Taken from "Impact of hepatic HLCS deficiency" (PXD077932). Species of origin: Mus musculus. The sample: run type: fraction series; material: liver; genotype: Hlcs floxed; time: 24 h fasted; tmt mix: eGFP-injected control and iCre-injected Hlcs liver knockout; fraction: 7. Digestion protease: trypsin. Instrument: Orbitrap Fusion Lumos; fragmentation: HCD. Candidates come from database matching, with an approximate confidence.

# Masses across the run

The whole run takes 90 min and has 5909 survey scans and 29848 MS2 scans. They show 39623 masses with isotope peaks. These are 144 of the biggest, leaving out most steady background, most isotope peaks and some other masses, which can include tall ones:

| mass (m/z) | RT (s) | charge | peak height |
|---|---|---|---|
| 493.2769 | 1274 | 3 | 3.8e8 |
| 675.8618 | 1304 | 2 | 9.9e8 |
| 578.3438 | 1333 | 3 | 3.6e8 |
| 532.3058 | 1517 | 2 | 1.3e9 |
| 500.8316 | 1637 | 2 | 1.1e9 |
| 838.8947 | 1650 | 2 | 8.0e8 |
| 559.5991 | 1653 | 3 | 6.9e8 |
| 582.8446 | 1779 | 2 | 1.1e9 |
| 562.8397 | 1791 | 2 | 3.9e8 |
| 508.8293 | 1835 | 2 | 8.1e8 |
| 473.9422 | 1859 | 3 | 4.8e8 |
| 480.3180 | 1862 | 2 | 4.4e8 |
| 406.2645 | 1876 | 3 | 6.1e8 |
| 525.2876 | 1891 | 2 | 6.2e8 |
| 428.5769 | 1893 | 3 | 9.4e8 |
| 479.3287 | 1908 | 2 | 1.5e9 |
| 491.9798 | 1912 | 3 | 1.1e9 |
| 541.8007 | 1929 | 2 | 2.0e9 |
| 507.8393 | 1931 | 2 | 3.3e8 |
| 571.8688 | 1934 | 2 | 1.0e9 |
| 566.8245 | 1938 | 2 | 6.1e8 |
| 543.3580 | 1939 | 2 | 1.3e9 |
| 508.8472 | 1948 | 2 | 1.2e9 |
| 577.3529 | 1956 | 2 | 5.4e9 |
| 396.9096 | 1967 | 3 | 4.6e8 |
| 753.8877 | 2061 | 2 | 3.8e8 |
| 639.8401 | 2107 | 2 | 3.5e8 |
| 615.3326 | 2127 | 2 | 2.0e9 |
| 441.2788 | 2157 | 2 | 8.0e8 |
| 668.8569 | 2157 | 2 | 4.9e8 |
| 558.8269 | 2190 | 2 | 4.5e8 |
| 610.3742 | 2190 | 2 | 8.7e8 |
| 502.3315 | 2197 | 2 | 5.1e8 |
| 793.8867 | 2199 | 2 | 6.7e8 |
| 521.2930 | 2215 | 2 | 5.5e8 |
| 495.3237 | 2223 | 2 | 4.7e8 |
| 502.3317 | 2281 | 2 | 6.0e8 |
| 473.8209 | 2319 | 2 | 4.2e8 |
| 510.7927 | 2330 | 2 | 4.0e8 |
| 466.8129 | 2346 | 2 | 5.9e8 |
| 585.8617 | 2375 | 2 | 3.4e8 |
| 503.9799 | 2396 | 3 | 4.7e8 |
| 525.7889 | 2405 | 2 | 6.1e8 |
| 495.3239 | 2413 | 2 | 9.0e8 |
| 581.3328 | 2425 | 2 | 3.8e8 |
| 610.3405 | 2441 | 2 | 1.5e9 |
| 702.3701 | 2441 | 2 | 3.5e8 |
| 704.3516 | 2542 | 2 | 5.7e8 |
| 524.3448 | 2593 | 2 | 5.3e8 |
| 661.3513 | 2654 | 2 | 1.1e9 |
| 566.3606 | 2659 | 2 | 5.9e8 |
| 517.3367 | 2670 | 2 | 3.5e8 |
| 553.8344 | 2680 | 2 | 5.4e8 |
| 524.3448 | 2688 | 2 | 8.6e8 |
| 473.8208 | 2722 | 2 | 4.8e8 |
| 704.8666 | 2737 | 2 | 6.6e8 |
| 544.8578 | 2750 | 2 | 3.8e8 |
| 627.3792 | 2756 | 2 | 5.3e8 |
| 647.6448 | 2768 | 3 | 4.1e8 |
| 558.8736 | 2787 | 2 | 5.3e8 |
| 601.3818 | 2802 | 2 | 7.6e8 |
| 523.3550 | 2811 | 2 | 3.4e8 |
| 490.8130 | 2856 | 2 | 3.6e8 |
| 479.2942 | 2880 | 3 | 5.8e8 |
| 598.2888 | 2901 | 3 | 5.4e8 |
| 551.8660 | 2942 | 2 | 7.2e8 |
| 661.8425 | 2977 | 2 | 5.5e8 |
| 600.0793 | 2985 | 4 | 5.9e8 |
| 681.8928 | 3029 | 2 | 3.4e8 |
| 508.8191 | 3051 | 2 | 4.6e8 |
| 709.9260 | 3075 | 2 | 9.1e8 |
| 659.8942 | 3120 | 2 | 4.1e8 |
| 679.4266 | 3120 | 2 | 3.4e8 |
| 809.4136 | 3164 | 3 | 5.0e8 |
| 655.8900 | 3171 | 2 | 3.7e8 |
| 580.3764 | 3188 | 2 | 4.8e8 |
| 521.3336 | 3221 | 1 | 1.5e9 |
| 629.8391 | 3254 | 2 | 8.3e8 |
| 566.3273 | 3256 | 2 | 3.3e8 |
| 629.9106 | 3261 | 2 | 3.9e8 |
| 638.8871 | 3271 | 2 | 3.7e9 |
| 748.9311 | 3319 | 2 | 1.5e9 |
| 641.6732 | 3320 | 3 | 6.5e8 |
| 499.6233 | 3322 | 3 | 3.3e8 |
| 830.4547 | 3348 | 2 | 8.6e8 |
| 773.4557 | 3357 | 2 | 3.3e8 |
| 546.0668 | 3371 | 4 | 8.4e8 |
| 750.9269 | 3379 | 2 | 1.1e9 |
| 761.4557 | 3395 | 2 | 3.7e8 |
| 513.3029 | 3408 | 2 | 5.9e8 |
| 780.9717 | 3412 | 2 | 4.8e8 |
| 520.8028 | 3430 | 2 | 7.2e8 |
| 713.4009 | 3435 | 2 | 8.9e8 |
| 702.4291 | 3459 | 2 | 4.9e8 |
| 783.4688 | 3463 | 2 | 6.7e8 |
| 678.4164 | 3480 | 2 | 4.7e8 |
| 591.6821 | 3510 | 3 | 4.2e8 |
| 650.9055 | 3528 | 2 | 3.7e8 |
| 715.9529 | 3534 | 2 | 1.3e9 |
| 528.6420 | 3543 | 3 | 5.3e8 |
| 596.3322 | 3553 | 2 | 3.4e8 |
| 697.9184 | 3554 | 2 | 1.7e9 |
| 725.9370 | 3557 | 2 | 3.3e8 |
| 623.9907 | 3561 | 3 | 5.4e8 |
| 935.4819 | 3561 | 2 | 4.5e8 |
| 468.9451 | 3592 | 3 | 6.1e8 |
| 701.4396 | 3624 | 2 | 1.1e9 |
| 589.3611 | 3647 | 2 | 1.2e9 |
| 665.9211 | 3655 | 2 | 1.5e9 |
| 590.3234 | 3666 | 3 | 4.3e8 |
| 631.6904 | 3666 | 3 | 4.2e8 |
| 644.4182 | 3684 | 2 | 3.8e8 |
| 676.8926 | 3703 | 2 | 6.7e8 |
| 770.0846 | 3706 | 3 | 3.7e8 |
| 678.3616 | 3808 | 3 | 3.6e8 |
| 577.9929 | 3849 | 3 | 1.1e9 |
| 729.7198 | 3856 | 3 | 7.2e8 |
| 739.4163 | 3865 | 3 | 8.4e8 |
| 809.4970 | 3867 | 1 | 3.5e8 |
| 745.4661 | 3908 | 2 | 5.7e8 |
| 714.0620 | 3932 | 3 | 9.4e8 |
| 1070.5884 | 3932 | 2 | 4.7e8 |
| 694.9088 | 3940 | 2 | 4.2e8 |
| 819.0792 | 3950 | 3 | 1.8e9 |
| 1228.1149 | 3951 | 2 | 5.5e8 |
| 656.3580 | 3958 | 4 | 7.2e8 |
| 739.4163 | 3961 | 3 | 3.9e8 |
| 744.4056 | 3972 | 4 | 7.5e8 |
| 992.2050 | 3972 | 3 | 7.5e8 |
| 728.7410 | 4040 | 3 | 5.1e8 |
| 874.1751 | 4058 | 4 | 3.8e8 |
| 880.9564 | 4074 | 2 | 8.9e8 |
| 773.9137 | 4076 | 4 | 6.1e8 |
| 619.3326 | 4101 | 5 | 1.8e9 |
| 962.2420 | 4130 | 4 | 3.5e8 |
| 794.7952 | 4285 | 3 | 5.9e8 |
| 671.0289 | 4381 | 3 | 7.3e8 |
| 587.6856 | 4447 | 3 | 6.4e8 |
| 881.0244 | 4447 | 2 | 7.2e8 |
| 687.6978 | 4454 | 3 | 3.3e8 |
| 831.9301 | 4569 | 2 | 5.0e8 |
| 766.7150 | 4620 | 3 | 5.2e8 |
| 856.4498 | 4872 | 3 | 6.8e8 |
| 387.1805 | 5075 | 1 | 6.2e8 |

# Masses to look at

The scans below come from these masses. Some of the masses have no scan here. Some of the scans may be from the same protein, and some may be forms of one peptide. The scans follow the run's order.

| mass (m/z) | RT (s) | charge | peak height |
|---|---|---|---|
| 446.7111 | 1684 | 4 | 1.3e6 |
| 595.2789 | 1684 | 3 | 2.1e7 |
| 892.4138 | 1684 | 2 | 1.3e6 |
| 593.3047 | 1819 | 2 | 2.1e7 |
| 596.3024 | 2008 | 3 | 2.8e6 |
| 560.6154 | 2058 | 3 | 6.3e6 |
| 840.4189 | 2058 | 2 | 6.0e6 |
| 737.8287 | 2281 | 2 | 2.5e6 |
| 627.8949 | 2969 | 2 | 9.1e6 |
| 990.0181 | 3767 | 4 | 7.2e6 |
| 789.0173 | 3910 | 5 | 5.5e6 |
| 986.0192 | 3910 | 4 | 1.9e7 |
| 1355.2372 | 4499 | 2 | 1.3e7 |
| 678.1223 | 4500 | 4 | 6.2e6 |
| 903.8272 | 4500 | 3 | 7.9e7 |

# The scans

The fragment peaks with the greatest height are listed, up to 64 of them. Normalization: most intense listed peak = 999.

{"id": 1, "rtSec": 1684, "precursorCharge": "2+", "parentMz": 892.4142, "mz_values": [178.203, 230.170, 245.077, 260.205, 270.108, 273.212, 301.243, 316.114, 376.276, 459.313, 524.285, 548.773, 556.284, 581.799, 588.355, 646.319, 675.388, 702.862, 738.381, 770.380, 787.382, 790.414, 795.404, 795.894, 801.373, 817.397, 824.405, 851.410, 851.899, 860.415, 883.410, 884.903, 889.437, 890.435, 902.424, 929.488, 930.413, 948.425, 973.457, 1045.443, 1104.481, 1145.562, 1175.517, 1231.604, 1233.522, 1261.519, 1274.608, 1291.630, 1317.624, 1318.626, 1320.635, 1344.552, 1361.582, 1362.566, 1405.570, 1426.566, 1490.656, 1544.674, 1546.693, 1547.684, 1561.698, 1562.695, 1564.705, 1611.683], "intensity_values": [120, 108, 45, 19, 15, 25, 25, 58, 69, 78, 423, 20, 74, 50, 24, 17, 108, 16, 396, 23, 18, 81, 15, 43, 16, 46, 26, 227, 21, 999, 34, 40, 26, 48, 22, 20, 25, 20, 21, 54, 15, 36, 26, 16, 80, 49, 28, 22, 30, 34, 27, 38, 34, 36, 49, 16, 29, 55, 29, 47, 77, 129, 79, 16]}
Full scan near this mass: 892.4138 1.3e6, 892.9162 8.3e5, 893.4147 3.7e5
Candidate: EDALEDTRDSEM(ox)K(tmt) [leaning, 70%]; alternatively another sequence or form [doubtful, 30%]
From: Clusterin (Clu, Q06890), if the peptide is right
Annotated peaks:
376.28: y1
556.28: y7 2+
770.38: y11 2+
245.08: b2
316.11: b3
930.41: b8
1045.44: b9
1261.52: b11
459.31: y2-CH4SO
588.36: y3-CH4SO
675.39: y4-CH4SO
790.41: y5-CH4SO
524.29: y7-CH4SO 2+
1291.63: y9-CH4SO
738.38: y11-CH4SO 2+
1344.55: b12-CH4SO
902.42: a8
1233.52: a11
860.42: parent-CH4SO 2+
883.41: parent-H2O 2+
230.17: cleaved tag

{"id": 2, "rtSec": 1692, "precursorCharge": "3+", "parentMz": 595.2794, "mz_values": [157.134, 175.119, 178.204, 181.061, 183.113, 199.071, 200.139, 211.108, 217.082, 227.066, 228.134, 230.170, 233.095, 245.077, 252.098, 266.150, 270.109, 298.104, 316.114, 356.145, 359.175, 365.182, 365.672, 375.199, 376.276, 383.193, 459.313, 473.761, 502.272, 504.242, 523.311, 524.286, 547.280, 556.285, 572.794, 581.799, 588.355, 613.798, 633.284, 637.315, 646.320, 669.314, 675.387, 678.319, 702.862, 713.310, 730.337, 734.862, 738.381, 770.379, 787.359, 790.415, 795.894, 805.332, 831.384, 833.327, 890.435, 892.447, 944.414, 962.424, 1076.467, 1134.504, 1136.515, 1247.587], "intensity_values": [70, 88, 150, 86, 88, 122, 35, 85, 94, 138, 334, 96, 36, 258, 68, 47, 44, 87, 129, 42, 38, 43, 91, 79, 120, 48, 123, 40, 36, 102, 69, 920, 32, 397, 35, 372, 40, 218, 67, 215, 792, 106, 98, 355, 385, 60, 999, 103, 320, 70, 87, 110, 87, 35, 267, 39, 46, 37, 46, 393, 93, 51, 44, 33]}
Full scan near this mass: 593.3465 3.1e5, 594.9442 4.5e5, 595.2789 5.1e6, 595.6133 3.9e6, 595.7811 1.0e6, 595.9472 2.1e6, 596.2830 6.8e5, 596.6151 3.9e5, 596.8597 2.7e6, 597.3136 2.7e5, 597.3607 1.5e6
Candidate: EDALEDTRDSEM(ox)K(tmt) [confident, 99%]
From: Clusterin (Clu, Q06890)
Annotated peaks:
376.28: y1
523.31: y2
556.29: y7 2+
613.80: y8 2+
678.32: y9 2+
734.86: y10 2+
770.38: y11 2+
245.08: b2
316.11: b3
459.31: y2-CH4SO
588.36: y3-CH4SO
675.39: y4-CH4SO
790.42: y5-CH4SO
524.29: y7-CH4SO 2+
547.28: y7-H2O 2+
581.80: y8-CH4SO 2+
646.32: y9-CH4SO 2+
669.31: y9-H2O 2+
702.86: y10-CH4SO 2+
738.38: y11-CH4SO 2+
227.07: b2-H2O
298.10: b3-H2O
217.08: a2
230.17: cleaved tag

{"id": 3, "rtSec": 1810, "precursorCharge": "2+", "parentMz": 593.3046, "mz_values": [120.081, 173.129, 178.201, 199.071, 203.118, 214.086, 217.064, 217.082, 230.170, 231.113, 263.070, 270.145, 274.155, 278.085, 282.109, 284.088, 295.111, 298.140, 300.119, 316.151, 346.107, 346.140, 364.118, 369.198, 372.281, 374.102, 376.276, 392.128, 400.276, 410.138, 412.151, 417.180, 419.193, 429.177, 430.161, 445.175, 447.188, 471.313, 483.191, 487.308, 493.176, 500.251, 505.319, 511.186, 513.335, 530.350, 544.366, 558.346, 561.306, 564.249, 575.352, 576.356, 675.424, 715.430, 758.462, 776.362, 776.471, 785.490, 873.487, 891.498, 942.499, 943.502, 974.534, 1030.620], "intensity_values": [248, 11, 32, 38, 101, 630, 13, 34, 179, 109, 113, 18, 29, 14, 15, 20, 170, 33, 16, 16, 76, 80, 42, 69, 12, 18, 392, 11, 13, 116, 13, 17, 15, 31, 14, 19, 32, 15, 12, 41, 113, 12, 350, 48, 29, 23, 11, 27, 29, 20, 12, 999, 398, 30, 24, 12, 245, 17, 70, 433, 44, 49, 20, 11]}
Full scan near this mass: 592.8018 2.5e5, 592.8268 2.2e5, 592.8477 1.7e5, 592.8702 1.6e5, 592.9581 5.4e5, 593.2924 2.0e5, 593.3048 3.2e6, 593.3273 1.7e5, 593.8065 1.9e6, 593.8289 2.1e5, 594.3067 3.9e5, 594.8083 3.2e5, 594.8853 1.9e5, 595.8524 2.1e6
Candidate: FM(ox)DTVAEK(tmt) [confident, 99%]
From: Clusterin (Clu, Q06890)
Annotated peaks:
376.28: y1
505.32: y2
576.36: y3
675.42: y4
776.47: y5
891.50: y6
295.11: b2
410.14: b3
511.19: b4
487.31: y2-H2O
558.35: y3-H2O
758.46: y5-H2O
873.49: y6-H2O
974.53: y7-CH4SO
231.11: b2-CH4SO
346.14: b3-CH4SO
392.13: b3-H2O
447.19: b4-CH4SO
493.18: b4-H2O
483.19: a4
561.31: parent-CH4SO 2+
199.07: internal-DT-H2O
217.08: internal-DT
263.07: internal-M(ox)D
298.14: internal-DTV-H2O
316.15: internal-DTV
346.11: internal-M(ox)DT-H2O
364.12: internal-M(ox)DT
120.08: immonium F
230.17: cleaved tag

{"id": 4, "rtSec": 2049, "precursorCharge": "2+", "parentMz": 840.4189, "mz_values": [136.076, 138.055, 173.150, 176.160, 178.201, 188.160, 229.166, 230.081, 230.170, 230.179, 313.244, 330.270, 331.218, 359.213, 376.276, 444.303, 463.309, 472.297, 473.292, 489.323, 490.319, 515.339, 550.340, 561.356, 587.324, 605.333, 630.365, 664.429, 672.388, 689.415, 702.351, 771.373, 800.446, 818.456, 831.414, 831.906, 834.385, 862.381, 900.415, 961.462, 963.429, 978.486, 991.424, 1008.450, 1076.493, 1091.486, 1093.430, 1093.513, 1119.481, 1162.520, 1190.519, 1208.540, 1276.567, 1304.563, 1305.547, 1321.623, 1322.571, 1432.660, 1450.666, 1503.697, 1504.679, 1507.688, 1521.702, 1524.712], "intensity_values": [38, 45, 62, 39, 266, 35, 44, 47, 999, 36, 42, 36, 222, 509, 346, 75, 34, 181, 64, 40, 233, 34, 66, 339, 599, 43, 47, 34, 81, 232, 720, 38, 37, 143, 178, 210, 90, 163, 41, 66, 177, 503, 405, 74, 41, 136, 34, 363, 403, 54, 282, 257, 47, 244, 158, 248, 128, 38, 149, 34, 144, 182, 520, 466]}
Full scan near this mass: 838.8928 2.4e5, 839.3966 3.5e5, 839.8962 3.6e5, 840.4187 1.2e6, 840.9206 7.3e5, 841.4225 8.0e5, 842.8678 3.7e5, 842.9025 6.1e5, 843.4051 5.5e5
Candidate: (tmt)-ELDDC(cam)EQANK(tmt) [confident, 99%]
From: ERO1-like protein beta (Ero1b, Q8R2E9)
Annotated peaks:
376.28: y1
490.32: y2
561.36: y3
689.42: y4
818.46: y5
978.49: y6
1093.51: y7
1208.54: y8
1321.62: y9
359.21: b1
472.30: b2
587.32: b3
702.35: b4
862.38: b5
991.42: b6
1119.48: b7
1190.52: b8
1304.56: b9
473.29: y2-NH3
672.39: y4-NH3
800.45: y5-H2O
961.46: y6-NH3
1076.49: y7-NH3
331.22: a1
444.30: a2
834.39: a5
963.43: a6
1091.49: a7
1162.52: a8
1276.57: a9
831.41: parent-H2O 2+
831.91: parent-NH3 2+
230.17: cleaved tag

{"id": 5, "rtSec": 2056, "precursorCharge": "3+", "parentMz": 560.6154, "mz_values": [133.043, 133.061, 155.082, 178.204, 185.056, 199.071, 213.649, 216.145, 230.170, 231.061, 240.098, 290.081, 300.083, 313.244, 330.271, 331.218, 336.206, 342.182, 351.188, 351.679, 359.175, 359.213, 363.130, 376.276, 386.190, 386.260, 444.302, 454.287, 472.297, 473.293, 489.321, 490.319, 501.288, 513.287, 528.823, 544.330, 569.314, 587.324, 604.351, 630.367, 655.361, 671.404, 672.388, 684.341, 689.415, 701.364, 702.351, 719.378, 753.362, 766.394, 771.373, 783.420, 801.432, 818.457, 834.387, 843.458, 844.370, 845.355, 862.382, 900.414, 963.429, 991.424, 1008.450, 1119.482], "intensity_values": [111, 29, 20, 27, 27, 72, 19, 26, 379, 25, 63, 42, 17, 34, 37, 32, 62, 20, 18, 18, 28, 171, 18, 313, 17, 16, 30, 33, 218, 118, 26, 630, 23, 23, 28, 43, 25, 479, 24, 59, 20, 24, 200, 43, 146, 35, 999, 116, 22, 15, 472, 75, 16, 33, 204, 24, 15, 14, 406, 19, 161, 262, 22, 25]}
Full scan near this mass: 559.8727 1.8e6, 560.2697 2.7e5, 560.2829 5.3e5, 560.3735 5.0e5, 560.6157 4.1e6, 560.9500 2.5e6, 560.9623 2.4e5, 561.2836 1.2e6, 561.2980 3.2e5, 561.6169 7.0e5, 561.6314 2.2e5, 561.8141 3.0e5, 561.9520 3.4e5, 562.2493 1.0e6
Same neutral mass as scan 4, in a different charge state and at about the same time. Recurring here: scan 4's b4, b5, b6, b7, y1, y2, y4 and y5.
Candidate: (tmt)-ELDDC(cam)EQANK(tmt) [confident, 99%]
From: ERO1-like protein beta (Ero1b, Q8R2E9)
Annotated peaks:
376.28: y1
490.32: y2
689.42: y4
818.46: y5
359.21: b1
472.30: b2
587.32: b3
702.35: b4
862.38: b5
991.42: b6
1119.48: b7
473.29: y2-NH3
544.33: y3-NH3
671.40: y4-H2O
672.39: y4-NH3
801.43: y5-NH3
454.29: b2-H2O
569.31: b3-H2O
684.34: b4-H2O
844.37: b5-H2O
331.22: a1
444.30: a2
834.39: a5
963.43: a6
231.06: internal-DD
290.08: internal-C(cam)E
133.04: immonium C(cam)
230.17: cleaved tag

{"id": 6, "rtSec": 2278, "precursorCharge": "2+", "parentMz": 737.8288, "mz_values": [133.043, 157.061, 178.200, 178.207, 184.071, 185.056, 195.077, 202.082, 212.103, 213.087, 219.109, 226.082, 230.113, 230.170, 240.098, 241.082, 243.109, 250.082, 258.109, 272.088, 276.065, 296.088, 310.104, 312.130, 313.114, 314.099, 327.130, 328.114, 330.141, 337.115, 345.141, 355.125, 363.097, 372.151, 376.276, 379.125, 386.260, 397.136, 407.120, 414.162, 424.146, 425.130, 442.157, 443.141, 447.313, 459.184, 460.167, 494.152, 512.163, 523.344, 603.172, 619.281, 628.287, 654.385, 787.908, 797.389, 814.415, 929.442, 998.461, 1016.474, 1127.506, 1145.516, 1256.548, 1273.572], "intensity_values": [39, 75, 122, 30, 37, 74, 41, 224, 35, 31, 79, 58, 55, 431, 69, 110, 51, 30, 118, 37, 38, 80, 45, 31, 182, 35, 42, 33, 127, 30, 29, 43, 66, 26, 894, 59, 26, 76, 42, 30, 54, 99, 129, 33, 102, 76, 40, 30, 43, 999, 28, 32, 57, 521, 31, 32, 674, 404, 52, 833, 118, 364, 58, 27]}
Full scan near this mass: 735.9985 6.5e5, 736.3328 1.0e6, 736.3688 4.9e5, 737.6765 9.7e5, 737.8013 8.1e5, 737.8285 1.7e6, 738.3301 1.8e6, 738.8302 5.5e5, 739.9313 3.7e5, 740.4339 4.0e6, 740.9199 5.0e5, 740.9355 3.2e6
Candidate: SNQESDC(cam)MFK(tmt) [confident, 99%]
From: Glycerol-3-phosphate phosphatase (Pgp, Q8CHP8)
Annotated peaks:
376.28: y1
523.34: y2
654.39: y3
814.42: y4
929.44: y5
1016.47: y6
1145.52: y7
1273.57: y8
202.08: b2
330.14: b3
459.18: b4
797.39: y4-NH3
998.46: y6-H2O
1127.51: y7-H2O
1256.55: y8-NH3
628.29: y8-H2O 2+
184.07: b2-H2O
185.06: b2-NH3
312.13: b3-H2O
313.11: b3-NH3
442.16: b4-NH3
230.11: internal-QE-CO
240.10: internal-QE-H2O
243.11: internal-NQ
258.11: internal-QE
276.07: internal-DC(cam)
327.13: internal-QES-H2O
345.14: internal-QES
363.10: internal-SDC(cam)
372.15: internal-NQE
460.17: internal-QESD
133.04: immonium C(cam)
230.17: cleaved tag

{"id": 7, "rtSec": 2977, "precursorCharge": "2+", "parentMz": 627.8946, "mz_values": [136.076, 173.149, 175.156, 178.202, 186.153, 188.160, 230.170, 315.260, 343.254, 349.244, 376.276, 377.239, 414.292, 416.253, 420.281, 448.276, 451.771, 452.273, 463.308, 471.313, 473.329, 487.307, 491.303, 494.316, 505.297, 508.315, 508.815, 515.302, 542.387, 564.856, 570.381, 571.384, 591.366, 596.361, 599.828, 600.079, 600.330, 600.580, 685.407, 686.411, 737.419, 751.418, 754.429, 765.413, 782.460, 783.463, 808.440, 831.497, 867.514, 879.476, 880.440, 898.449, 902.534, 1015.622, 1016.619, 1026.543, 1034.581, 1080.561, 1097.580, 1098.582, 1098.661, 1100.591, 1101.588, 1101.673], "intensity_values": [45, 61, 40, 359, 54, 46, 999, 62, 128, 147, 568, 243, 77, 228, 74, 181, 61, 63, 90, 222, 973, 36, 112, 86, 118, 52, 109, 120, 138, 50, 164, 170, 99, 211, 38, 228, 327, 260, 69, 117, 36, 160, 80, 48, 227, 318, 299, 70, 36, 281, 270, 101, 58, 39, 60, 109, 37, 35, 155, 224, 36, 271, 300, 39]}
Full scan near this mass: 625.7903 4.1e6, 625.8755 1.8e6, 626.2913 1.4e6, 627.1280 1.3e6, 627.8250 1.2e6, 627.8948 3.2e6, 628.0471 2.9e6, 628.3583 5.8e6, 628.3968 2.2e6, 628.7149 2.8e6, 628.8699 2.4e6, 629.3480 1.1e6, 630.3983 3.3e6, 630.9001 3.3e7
Candidate: (tmt)-LAGVPDPK(tmt) [leaning, 75%]; alternatively another sequence or form [doubtful, 25%]
From: Glycerol-3-phosphate phosphatase (Pgp, Q8CHP8), if the peptide is right
Annotated peaks:
376.28: y1
473.33: y2
685.41: y4
343.25: b1
414.29: b2
471.31: b3
570.38: b4
782.46: b6
315.26: a1
542.39: a4
230.17: cleaved tag
Likely co-fragmented peptide: (tmt)-FAGPYDK(tmt)/2 at m/z 628.36, with b2 448.28, y2 491.30, b3 505.30, y4 751.42, b5 765.41, y5 808.44, y6 879.48, b6 880.44

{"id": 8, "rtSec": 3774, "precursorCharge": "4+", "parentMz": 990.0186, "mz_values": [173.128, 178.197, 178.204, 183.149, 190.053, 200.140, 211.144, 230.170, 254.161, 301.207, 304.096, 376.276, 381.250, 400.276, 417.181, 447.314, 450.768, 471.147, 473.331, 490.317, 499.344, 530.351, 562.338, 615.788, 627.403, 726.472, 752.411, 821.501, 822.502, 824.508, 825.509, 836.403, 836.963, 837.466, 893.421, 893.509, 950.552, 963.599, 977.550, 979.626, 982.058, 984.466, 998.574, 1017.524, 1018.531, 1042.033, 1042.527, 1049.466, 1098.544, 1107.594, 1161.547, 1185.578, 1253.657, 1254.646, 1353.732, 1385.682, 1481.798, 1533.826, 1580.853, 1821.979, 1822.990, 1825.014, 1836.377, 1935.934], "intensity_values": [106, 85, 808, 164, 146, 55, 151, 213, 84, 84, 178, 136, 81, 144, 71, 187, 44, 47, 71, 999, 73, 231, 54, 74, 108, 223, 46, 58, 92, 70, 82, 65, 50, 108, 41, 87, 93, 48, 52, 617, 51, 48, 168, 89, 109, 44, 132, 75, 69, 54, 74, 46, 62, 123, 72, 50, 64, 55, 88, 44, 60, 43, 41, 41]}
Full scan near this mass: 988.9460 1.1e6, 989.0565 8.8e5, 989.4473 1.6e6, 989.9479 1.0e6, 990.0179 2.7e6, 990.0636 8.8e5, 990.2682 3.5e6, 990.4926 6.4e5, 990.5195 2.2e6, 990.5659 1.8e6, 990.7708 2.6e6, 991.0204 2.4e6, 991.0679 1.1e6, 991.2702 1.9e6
Candidate: (ac)-M(ox)NLSAAHHQISLSDGNNIPLIGLGTYSDPRPVPGK(tmt) [fairly confident, 90%]
From: Aldo-keto reductase family 1 member D1 (Akr1d1, Q8VCX1)
Annotated peaks:
376.28: y1
530.35: y3
726.47: y5
979.63: y7
490.32: y7 2+
836.96: y14 2+
893.51: y15 2+
998.57: y17 2+
190.05: b1
304.10: b2
417.18: b3
1161.55: b10
984.47: b9-CH4SO
615.79: b11-H2O 2+
381.25: internal-PLIG
230.17: cleaved tag

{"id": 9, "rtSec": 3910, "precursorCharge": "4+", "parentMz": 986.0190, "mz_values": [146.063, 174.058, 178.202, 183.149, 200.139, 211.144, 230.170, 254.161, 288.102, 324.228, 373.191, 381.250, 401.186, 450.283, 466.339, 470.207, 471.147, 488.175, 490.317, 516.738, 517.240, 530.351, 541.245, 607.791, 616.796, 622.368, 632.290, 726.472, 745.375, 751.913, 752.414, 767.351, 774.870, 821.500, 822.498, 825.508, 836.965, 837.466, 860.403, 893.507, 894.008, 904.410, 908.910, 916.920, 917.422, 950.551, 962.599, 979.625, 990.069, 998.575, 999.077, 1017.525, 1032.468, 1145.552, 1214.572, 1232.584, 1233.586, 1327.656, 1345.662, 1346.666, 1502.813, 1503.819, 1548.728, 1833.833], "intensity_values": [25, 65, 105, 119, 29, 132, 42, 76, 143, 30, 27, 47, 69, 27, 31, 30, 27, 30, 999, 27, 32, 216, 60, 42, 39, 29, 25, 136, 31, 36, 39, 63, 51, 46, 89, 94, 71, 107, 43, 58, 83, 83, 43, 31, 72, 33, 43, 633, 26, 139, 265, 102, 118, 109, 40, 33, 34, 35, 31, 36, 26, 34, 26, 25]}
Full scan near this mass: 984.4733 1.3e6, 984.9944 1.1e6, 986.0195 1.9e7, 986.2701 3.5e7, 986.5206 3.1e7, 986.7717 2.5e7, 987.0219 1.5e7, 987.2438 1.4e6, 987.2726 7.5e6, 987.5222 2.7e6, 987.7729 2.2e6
Compared with scan 8, the neutral mass is about 16.00 Da lighter. Shared peaks include that scan's y3, y5, y7, y7 2+, y14 2+, y15 2+ and y17 2+. Shifted by that mass: scan 8's b1 to 174.06, b2 to 288.10, b3 to 401.19, b10 to 1145.55.
Candidate: (ac)-MNLSAAHHQISLSDGNNIPLIGLGTYSDPRPVPGK(tmt) [confident, 99%]
From: Aldo-keto reductase family 1 member D1 (Akr1d1, Q8VCX1)
Annotated peaks:
530.35: y3
726.47: y5
979.63: y7
490.32: y7 2+
1502.81: y12
751.91: y12 2+
836.97: y14 2+
893.51: y15 2+
998.58: y17 2+
174.06: b1
288.10: b2
401.19: b3
767.35: b7
904.41: b8
1032.47: b9
516.74: b9 2+
1145.55: b10
1232.58: b11
616.80: b11 2+
1345.66: b12
916.92: b17 2+
962.60: y7-NH3
990.07: y17-NH3 2+
470.21: b4-H2O
541.25: b5-H2O
1214.57: b11-H2O
607.79: b11-H2O 2+
1327.66: b12-H2O
146.06: a1
373.19: a3
183.15: internal-IP-CO
211.14: internal-IP
254.16: internal-PR
324.23: internal-IPL
381.25: internal-PLIG
450.28: internal-PRPV
230.17: cleaved tag
517.24: b9 2+ isotope
752.41: y12 2+ isotope
837.47: y14 2+ isotope
894.01: y15 2+ isotope
999.08: y17 2+ isotope
1233.59: b11 isotope
1346.67: b12 isotope
1503.82: y12 isotope

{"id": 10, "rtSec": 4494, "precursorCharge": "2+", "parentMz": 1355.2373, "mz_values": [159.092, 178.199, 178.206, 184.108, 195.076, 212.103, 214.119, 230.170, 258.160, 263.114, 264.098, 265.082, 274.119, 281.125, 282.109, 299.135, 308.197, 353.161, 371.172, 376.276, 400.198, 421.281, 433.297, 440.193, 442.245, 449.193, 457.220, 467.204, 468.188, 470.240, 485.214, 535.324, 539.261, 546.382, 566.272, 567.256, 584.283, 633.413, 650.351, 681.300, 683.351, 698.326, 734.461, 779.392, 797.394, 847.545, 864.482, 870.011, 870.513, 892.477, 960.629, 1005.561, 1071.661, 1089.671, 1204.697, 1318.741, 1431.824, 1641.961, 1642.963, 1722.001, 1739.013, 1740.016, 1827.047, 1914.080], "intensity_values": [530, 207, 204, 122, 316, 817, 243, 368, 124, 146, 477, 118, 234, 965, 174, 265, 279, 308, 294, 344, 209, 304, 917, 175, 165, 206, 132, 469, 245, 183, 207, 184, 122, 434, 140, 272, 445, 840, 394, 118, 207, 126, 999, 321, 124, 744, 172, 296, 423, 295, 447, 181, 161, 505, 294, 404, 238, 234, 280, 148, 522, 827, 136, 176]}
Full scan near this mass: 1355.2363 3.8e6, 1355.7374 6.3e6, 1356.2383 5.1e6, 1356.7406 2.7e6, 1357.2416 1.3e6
Candidate: NPSWVNVSSPPLLNDELLTSLGK(tmt) [confident, 99%]
From: Aldo-keto reductase family 1 member D1 (Akr1d1, Q8VCX1)
Annotated peaks:
376.28: y1
433.30: y2
546.38: y3
633.41: y4
734.46: y5
847.55: y6
960.63: y7
1089.67: y8
1204.70: y9
1318.74: y10
1431.82: y11
1641.96: y13
1739.01: y14
870.01: y14 2+
212.10: b2
299.14: b3
485.21: b4
584.28: b5
698.33: b6
797.39: b7
1071.66: y8-H2O
1722.00: y14-NH3
195.08: b2-NH3
281.13: b3-H2O
282.11: b3-NH3
467.20: b4-H2O
468.19: b4-NH3
566.27: b5-H2O
567.26: b5-NH3
681.30: b6-NH3
184.11: a2
457.22: a4
214.12: internal-VN
274.12: internal-SW
308.20: internal-PPL
353.16: internal-PSW-H2O
371.17: internal-PSW
400.20: internal-WVN
421.28: internal-PPLL
470.24: internal-PSWV
535.32: internal-PPLLN
650.35: internal-PPLLND
683.35: internal-PSWVNV
159.09: immonium W
230.17: cleaved tag
870.51: y14 2+ isotope
1642.96: y13 isotope
1740.02: y14 isotope

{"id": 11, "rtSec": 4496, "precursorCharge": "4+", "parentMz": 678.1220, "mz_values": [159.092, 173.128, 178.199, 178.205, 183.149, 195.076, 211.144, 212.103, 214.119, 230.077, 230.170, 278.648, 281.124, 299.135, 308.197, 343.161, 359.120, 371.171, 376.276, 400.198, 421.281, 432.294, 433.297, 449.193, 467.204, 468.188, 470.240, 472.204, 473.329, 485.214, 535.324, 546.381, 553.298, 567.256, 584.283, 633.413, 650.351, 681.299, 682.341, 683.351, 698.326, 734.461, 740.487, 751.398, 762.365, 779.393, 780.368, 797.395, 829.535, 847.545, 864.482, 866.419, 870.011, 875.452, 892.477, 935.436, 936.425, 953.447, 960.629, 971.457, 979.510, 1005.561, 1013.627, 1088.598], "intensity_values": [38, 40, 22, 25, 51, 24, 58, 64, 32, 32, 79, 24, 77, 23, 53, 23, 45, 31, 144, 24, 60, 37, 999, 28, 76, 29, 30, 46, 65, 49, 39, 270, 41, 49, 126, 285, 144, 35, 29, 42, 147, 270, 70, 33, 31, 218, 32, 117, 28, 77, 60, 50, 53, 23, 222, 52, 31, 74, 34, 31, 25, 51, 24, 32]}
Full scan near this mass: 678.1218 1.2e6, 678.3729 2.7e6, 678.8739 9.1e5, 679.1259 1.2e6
The same neutral mass as scan 10, in a different charge state and at about the same time. Recurring here: that scan's y1, y2, y3, y4, y5, y6, y7 and y14 2+.
Candidate: NPSWVNVSSPPLLNDELLTSLGK(tmt) [confident, 99%]
From: Aldo-keto reductase family 1 member D1 (Akr1d1, Q8VCX1)
Annotated peaks:
376.28: y1
433.30: y2
546.38: y3
633.41: y4
734.46: y5
847.55: y6
960.63: y7
870.01: y14 2+
212.10: b2
299.14: b3
485.21: b4
584.28: b5
698.33: b6
797.40: b7
971.46: b9
829.54: y6-H2O
195.08: b2-NH3
281.12: b3-H2O
467.20: b4-H2O
468.19: b4-NH3
567.26: b5-NH3
681.30: b6-NH3
780.37: b7-NH3
866.42: b8-H2O
953.45: b9-H2O
183.15: internal-PL-CO
211.14: internal-PL
214.12: internal-VN
230.08: internal-ND
308.20: internal-PPL
343.16: internal-LND
359.12: internal-NDE
371.17: internal-PSW
400.20: internal-WVN
421.28: internal-PPLL
470.24: internal-PSWV
472.20: internal-LNDE
535.32: internal-PPLLN
553.30: internal-PLLND
650.35: internal-PPLLND
682.34: internal-PLLNDE
683.35: internal-PSWVNV
159.09: immonium W
230.17: cleaved tag

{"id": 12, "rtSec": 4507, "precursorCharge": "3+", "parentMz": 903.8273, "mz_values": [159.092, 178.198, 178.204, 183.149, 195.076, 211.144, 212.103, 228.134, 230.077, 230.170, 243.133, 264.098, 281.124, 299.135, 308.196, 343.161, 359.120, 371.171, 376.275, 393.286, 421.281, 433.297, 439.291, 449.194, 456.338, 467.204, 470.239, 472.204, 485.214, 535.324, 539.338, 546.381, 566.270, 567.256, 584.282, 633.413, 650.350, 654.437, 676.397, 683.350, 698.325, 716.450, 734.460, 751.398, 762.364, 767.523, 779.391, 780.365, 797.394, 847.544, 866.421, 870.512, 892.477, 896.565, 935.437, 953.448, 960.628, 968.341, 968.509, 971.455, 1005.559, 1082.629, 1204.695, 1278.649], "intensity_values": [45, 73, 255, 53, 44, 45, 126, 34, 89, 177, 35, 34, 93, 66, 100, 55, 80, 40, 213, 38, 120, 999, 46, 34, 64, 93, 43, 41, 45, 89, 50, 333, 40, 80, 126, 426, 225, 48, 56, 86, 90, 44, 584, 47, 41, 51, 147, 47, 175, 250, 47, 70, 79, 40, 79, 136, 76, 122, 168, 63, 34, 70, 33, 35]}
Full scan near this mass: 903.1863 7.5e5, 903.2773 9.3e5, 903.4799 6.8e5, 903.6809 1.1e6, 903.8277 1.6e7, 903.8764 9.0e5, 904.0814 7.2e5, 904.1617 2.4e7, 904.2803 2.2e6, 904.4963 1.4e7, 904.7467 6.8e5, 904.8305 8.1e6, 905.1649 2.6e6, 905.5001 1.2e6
Same neutral mass as scan 10, at another charge and at about the same time. Recurring here: that scan's y1, y2, y3, y4, y5, y6, y7 and y9.
Candidate: NPSWVNVSSPPLLNDELLTSLGK(tmt) [confident, 99%]
From: Aldo-keto reductase family 1 member D1 (Akr1d1, Q8VCX1)
Annotated peaks:
376.28: y1
433.30: y2
546.38: y3
633.41: y4
734.46: y5
847.54: y6
960.63: y7
1204.70: y9
212.10: b2
299.14: b3
485.21: b4
584.28: b5
698.33: b6
797.39: b7
971.46: b9
1278.65: b12
716.45: y5-H2O
195.08: b2-NH3
281.12: b3-H2O
467.20: b4-H2O
566.27: b5-H2O
567.26: b5-NH3
780.37: b7-NH3
866.42: b8-H2O
953.45: b9-H2O
183.15: internal-PL-CO
211.14: internal-PL
228.13: internal-LN
230.08: internal-ND
243.13: internal-EL
308.20: internal-PPL
343.16: internal-LND
359.12: internal-NDE
371.17: internal-PSW
421.28: internal-PPLL
470.24: internal-PSWV
472.20: internal-LNDE
535.32: internal-PPLLN
650.35: internal-PPLLND
683.35: internal-PSWVNV
159.09: immonium W
230.17: cleaved tag

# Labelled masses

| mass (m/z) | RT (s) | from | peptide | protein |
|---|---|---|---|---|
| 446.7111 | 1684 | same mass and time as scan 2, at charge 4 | EDALEDTRDSEM(ox)K(tmt) | Clu |
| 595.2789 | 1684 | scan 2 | EDALEDTRDSEM(ox)K(tmt) | Clu |
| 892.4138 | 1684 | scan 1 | EDALEDTRDSEM(ox)K(tmt) (uncertain) | Clu, if the peptide is right |
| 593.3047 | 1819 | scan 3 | FM(ox)DTVAEK(tmt) | Clu |
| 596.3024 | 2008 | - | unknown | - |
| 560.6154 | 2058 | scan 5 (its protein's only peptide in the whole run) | (tmt)-ELDDC(cam)EQANK(tmt) | Ero1b (rests on one peptide) |
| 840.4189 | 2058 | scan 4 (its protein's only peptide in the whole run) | (tmt)-ELDDC(cam)EQANK(tmt) | Ero1b (rests on one peptide) |
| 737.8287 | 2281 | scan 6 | SNQESDC(cam)MFK(tmt) | Pgp |
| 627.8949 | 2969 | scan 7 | (tmt)-LAGVPDPK(tmt) (uncertain) | Pgp, if the peptide is right |
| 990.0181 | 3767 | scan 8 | (ac)-M(ox)NLSAAHHQISLSDGNNIPLIGLGTYSDPRPVPGK(tmt) | Akr1d1 |
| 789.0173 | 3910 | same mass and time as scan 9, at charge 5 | (ac)-MNLSAAHHQISLSDGNNIPLIGLGTYSDPRPVPGK(tmt) | Akr1d1 |
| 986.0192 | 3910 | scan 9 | (ac)-MNLSAAHHQISLSDGNNIPLIGLGTYSDPRPVPGK(tmt) | Akr1d1 |
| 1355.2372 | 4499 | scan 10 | NPSWVNVSSPPLLNDELLTSLGK(tmt) | Akr1d1 |
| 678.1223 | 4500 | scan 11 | NPSWVNVSSPPLLNDELLTSLGK(tmt) | Akr1d1 |
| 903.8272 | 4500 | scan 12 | NPSWVNVSSPPLLNDELLTSLGK(tmt) | Akr1d1 |

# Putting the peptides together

- Scans 2 and 3: 2 peptides of Clusterin (Clu, Q06890). These scans cover residues 81-93 and 429-436 of its 448 residues. Scan 1 may belong here too.
- Scans 8, 9, 10, 11 and 12: 2 peptides of Aldo-keto reductase family 1 member D1 (Akr1d1, Q8VCX1). These scans cover residues 1-35 and 226-248 of its 325 residues.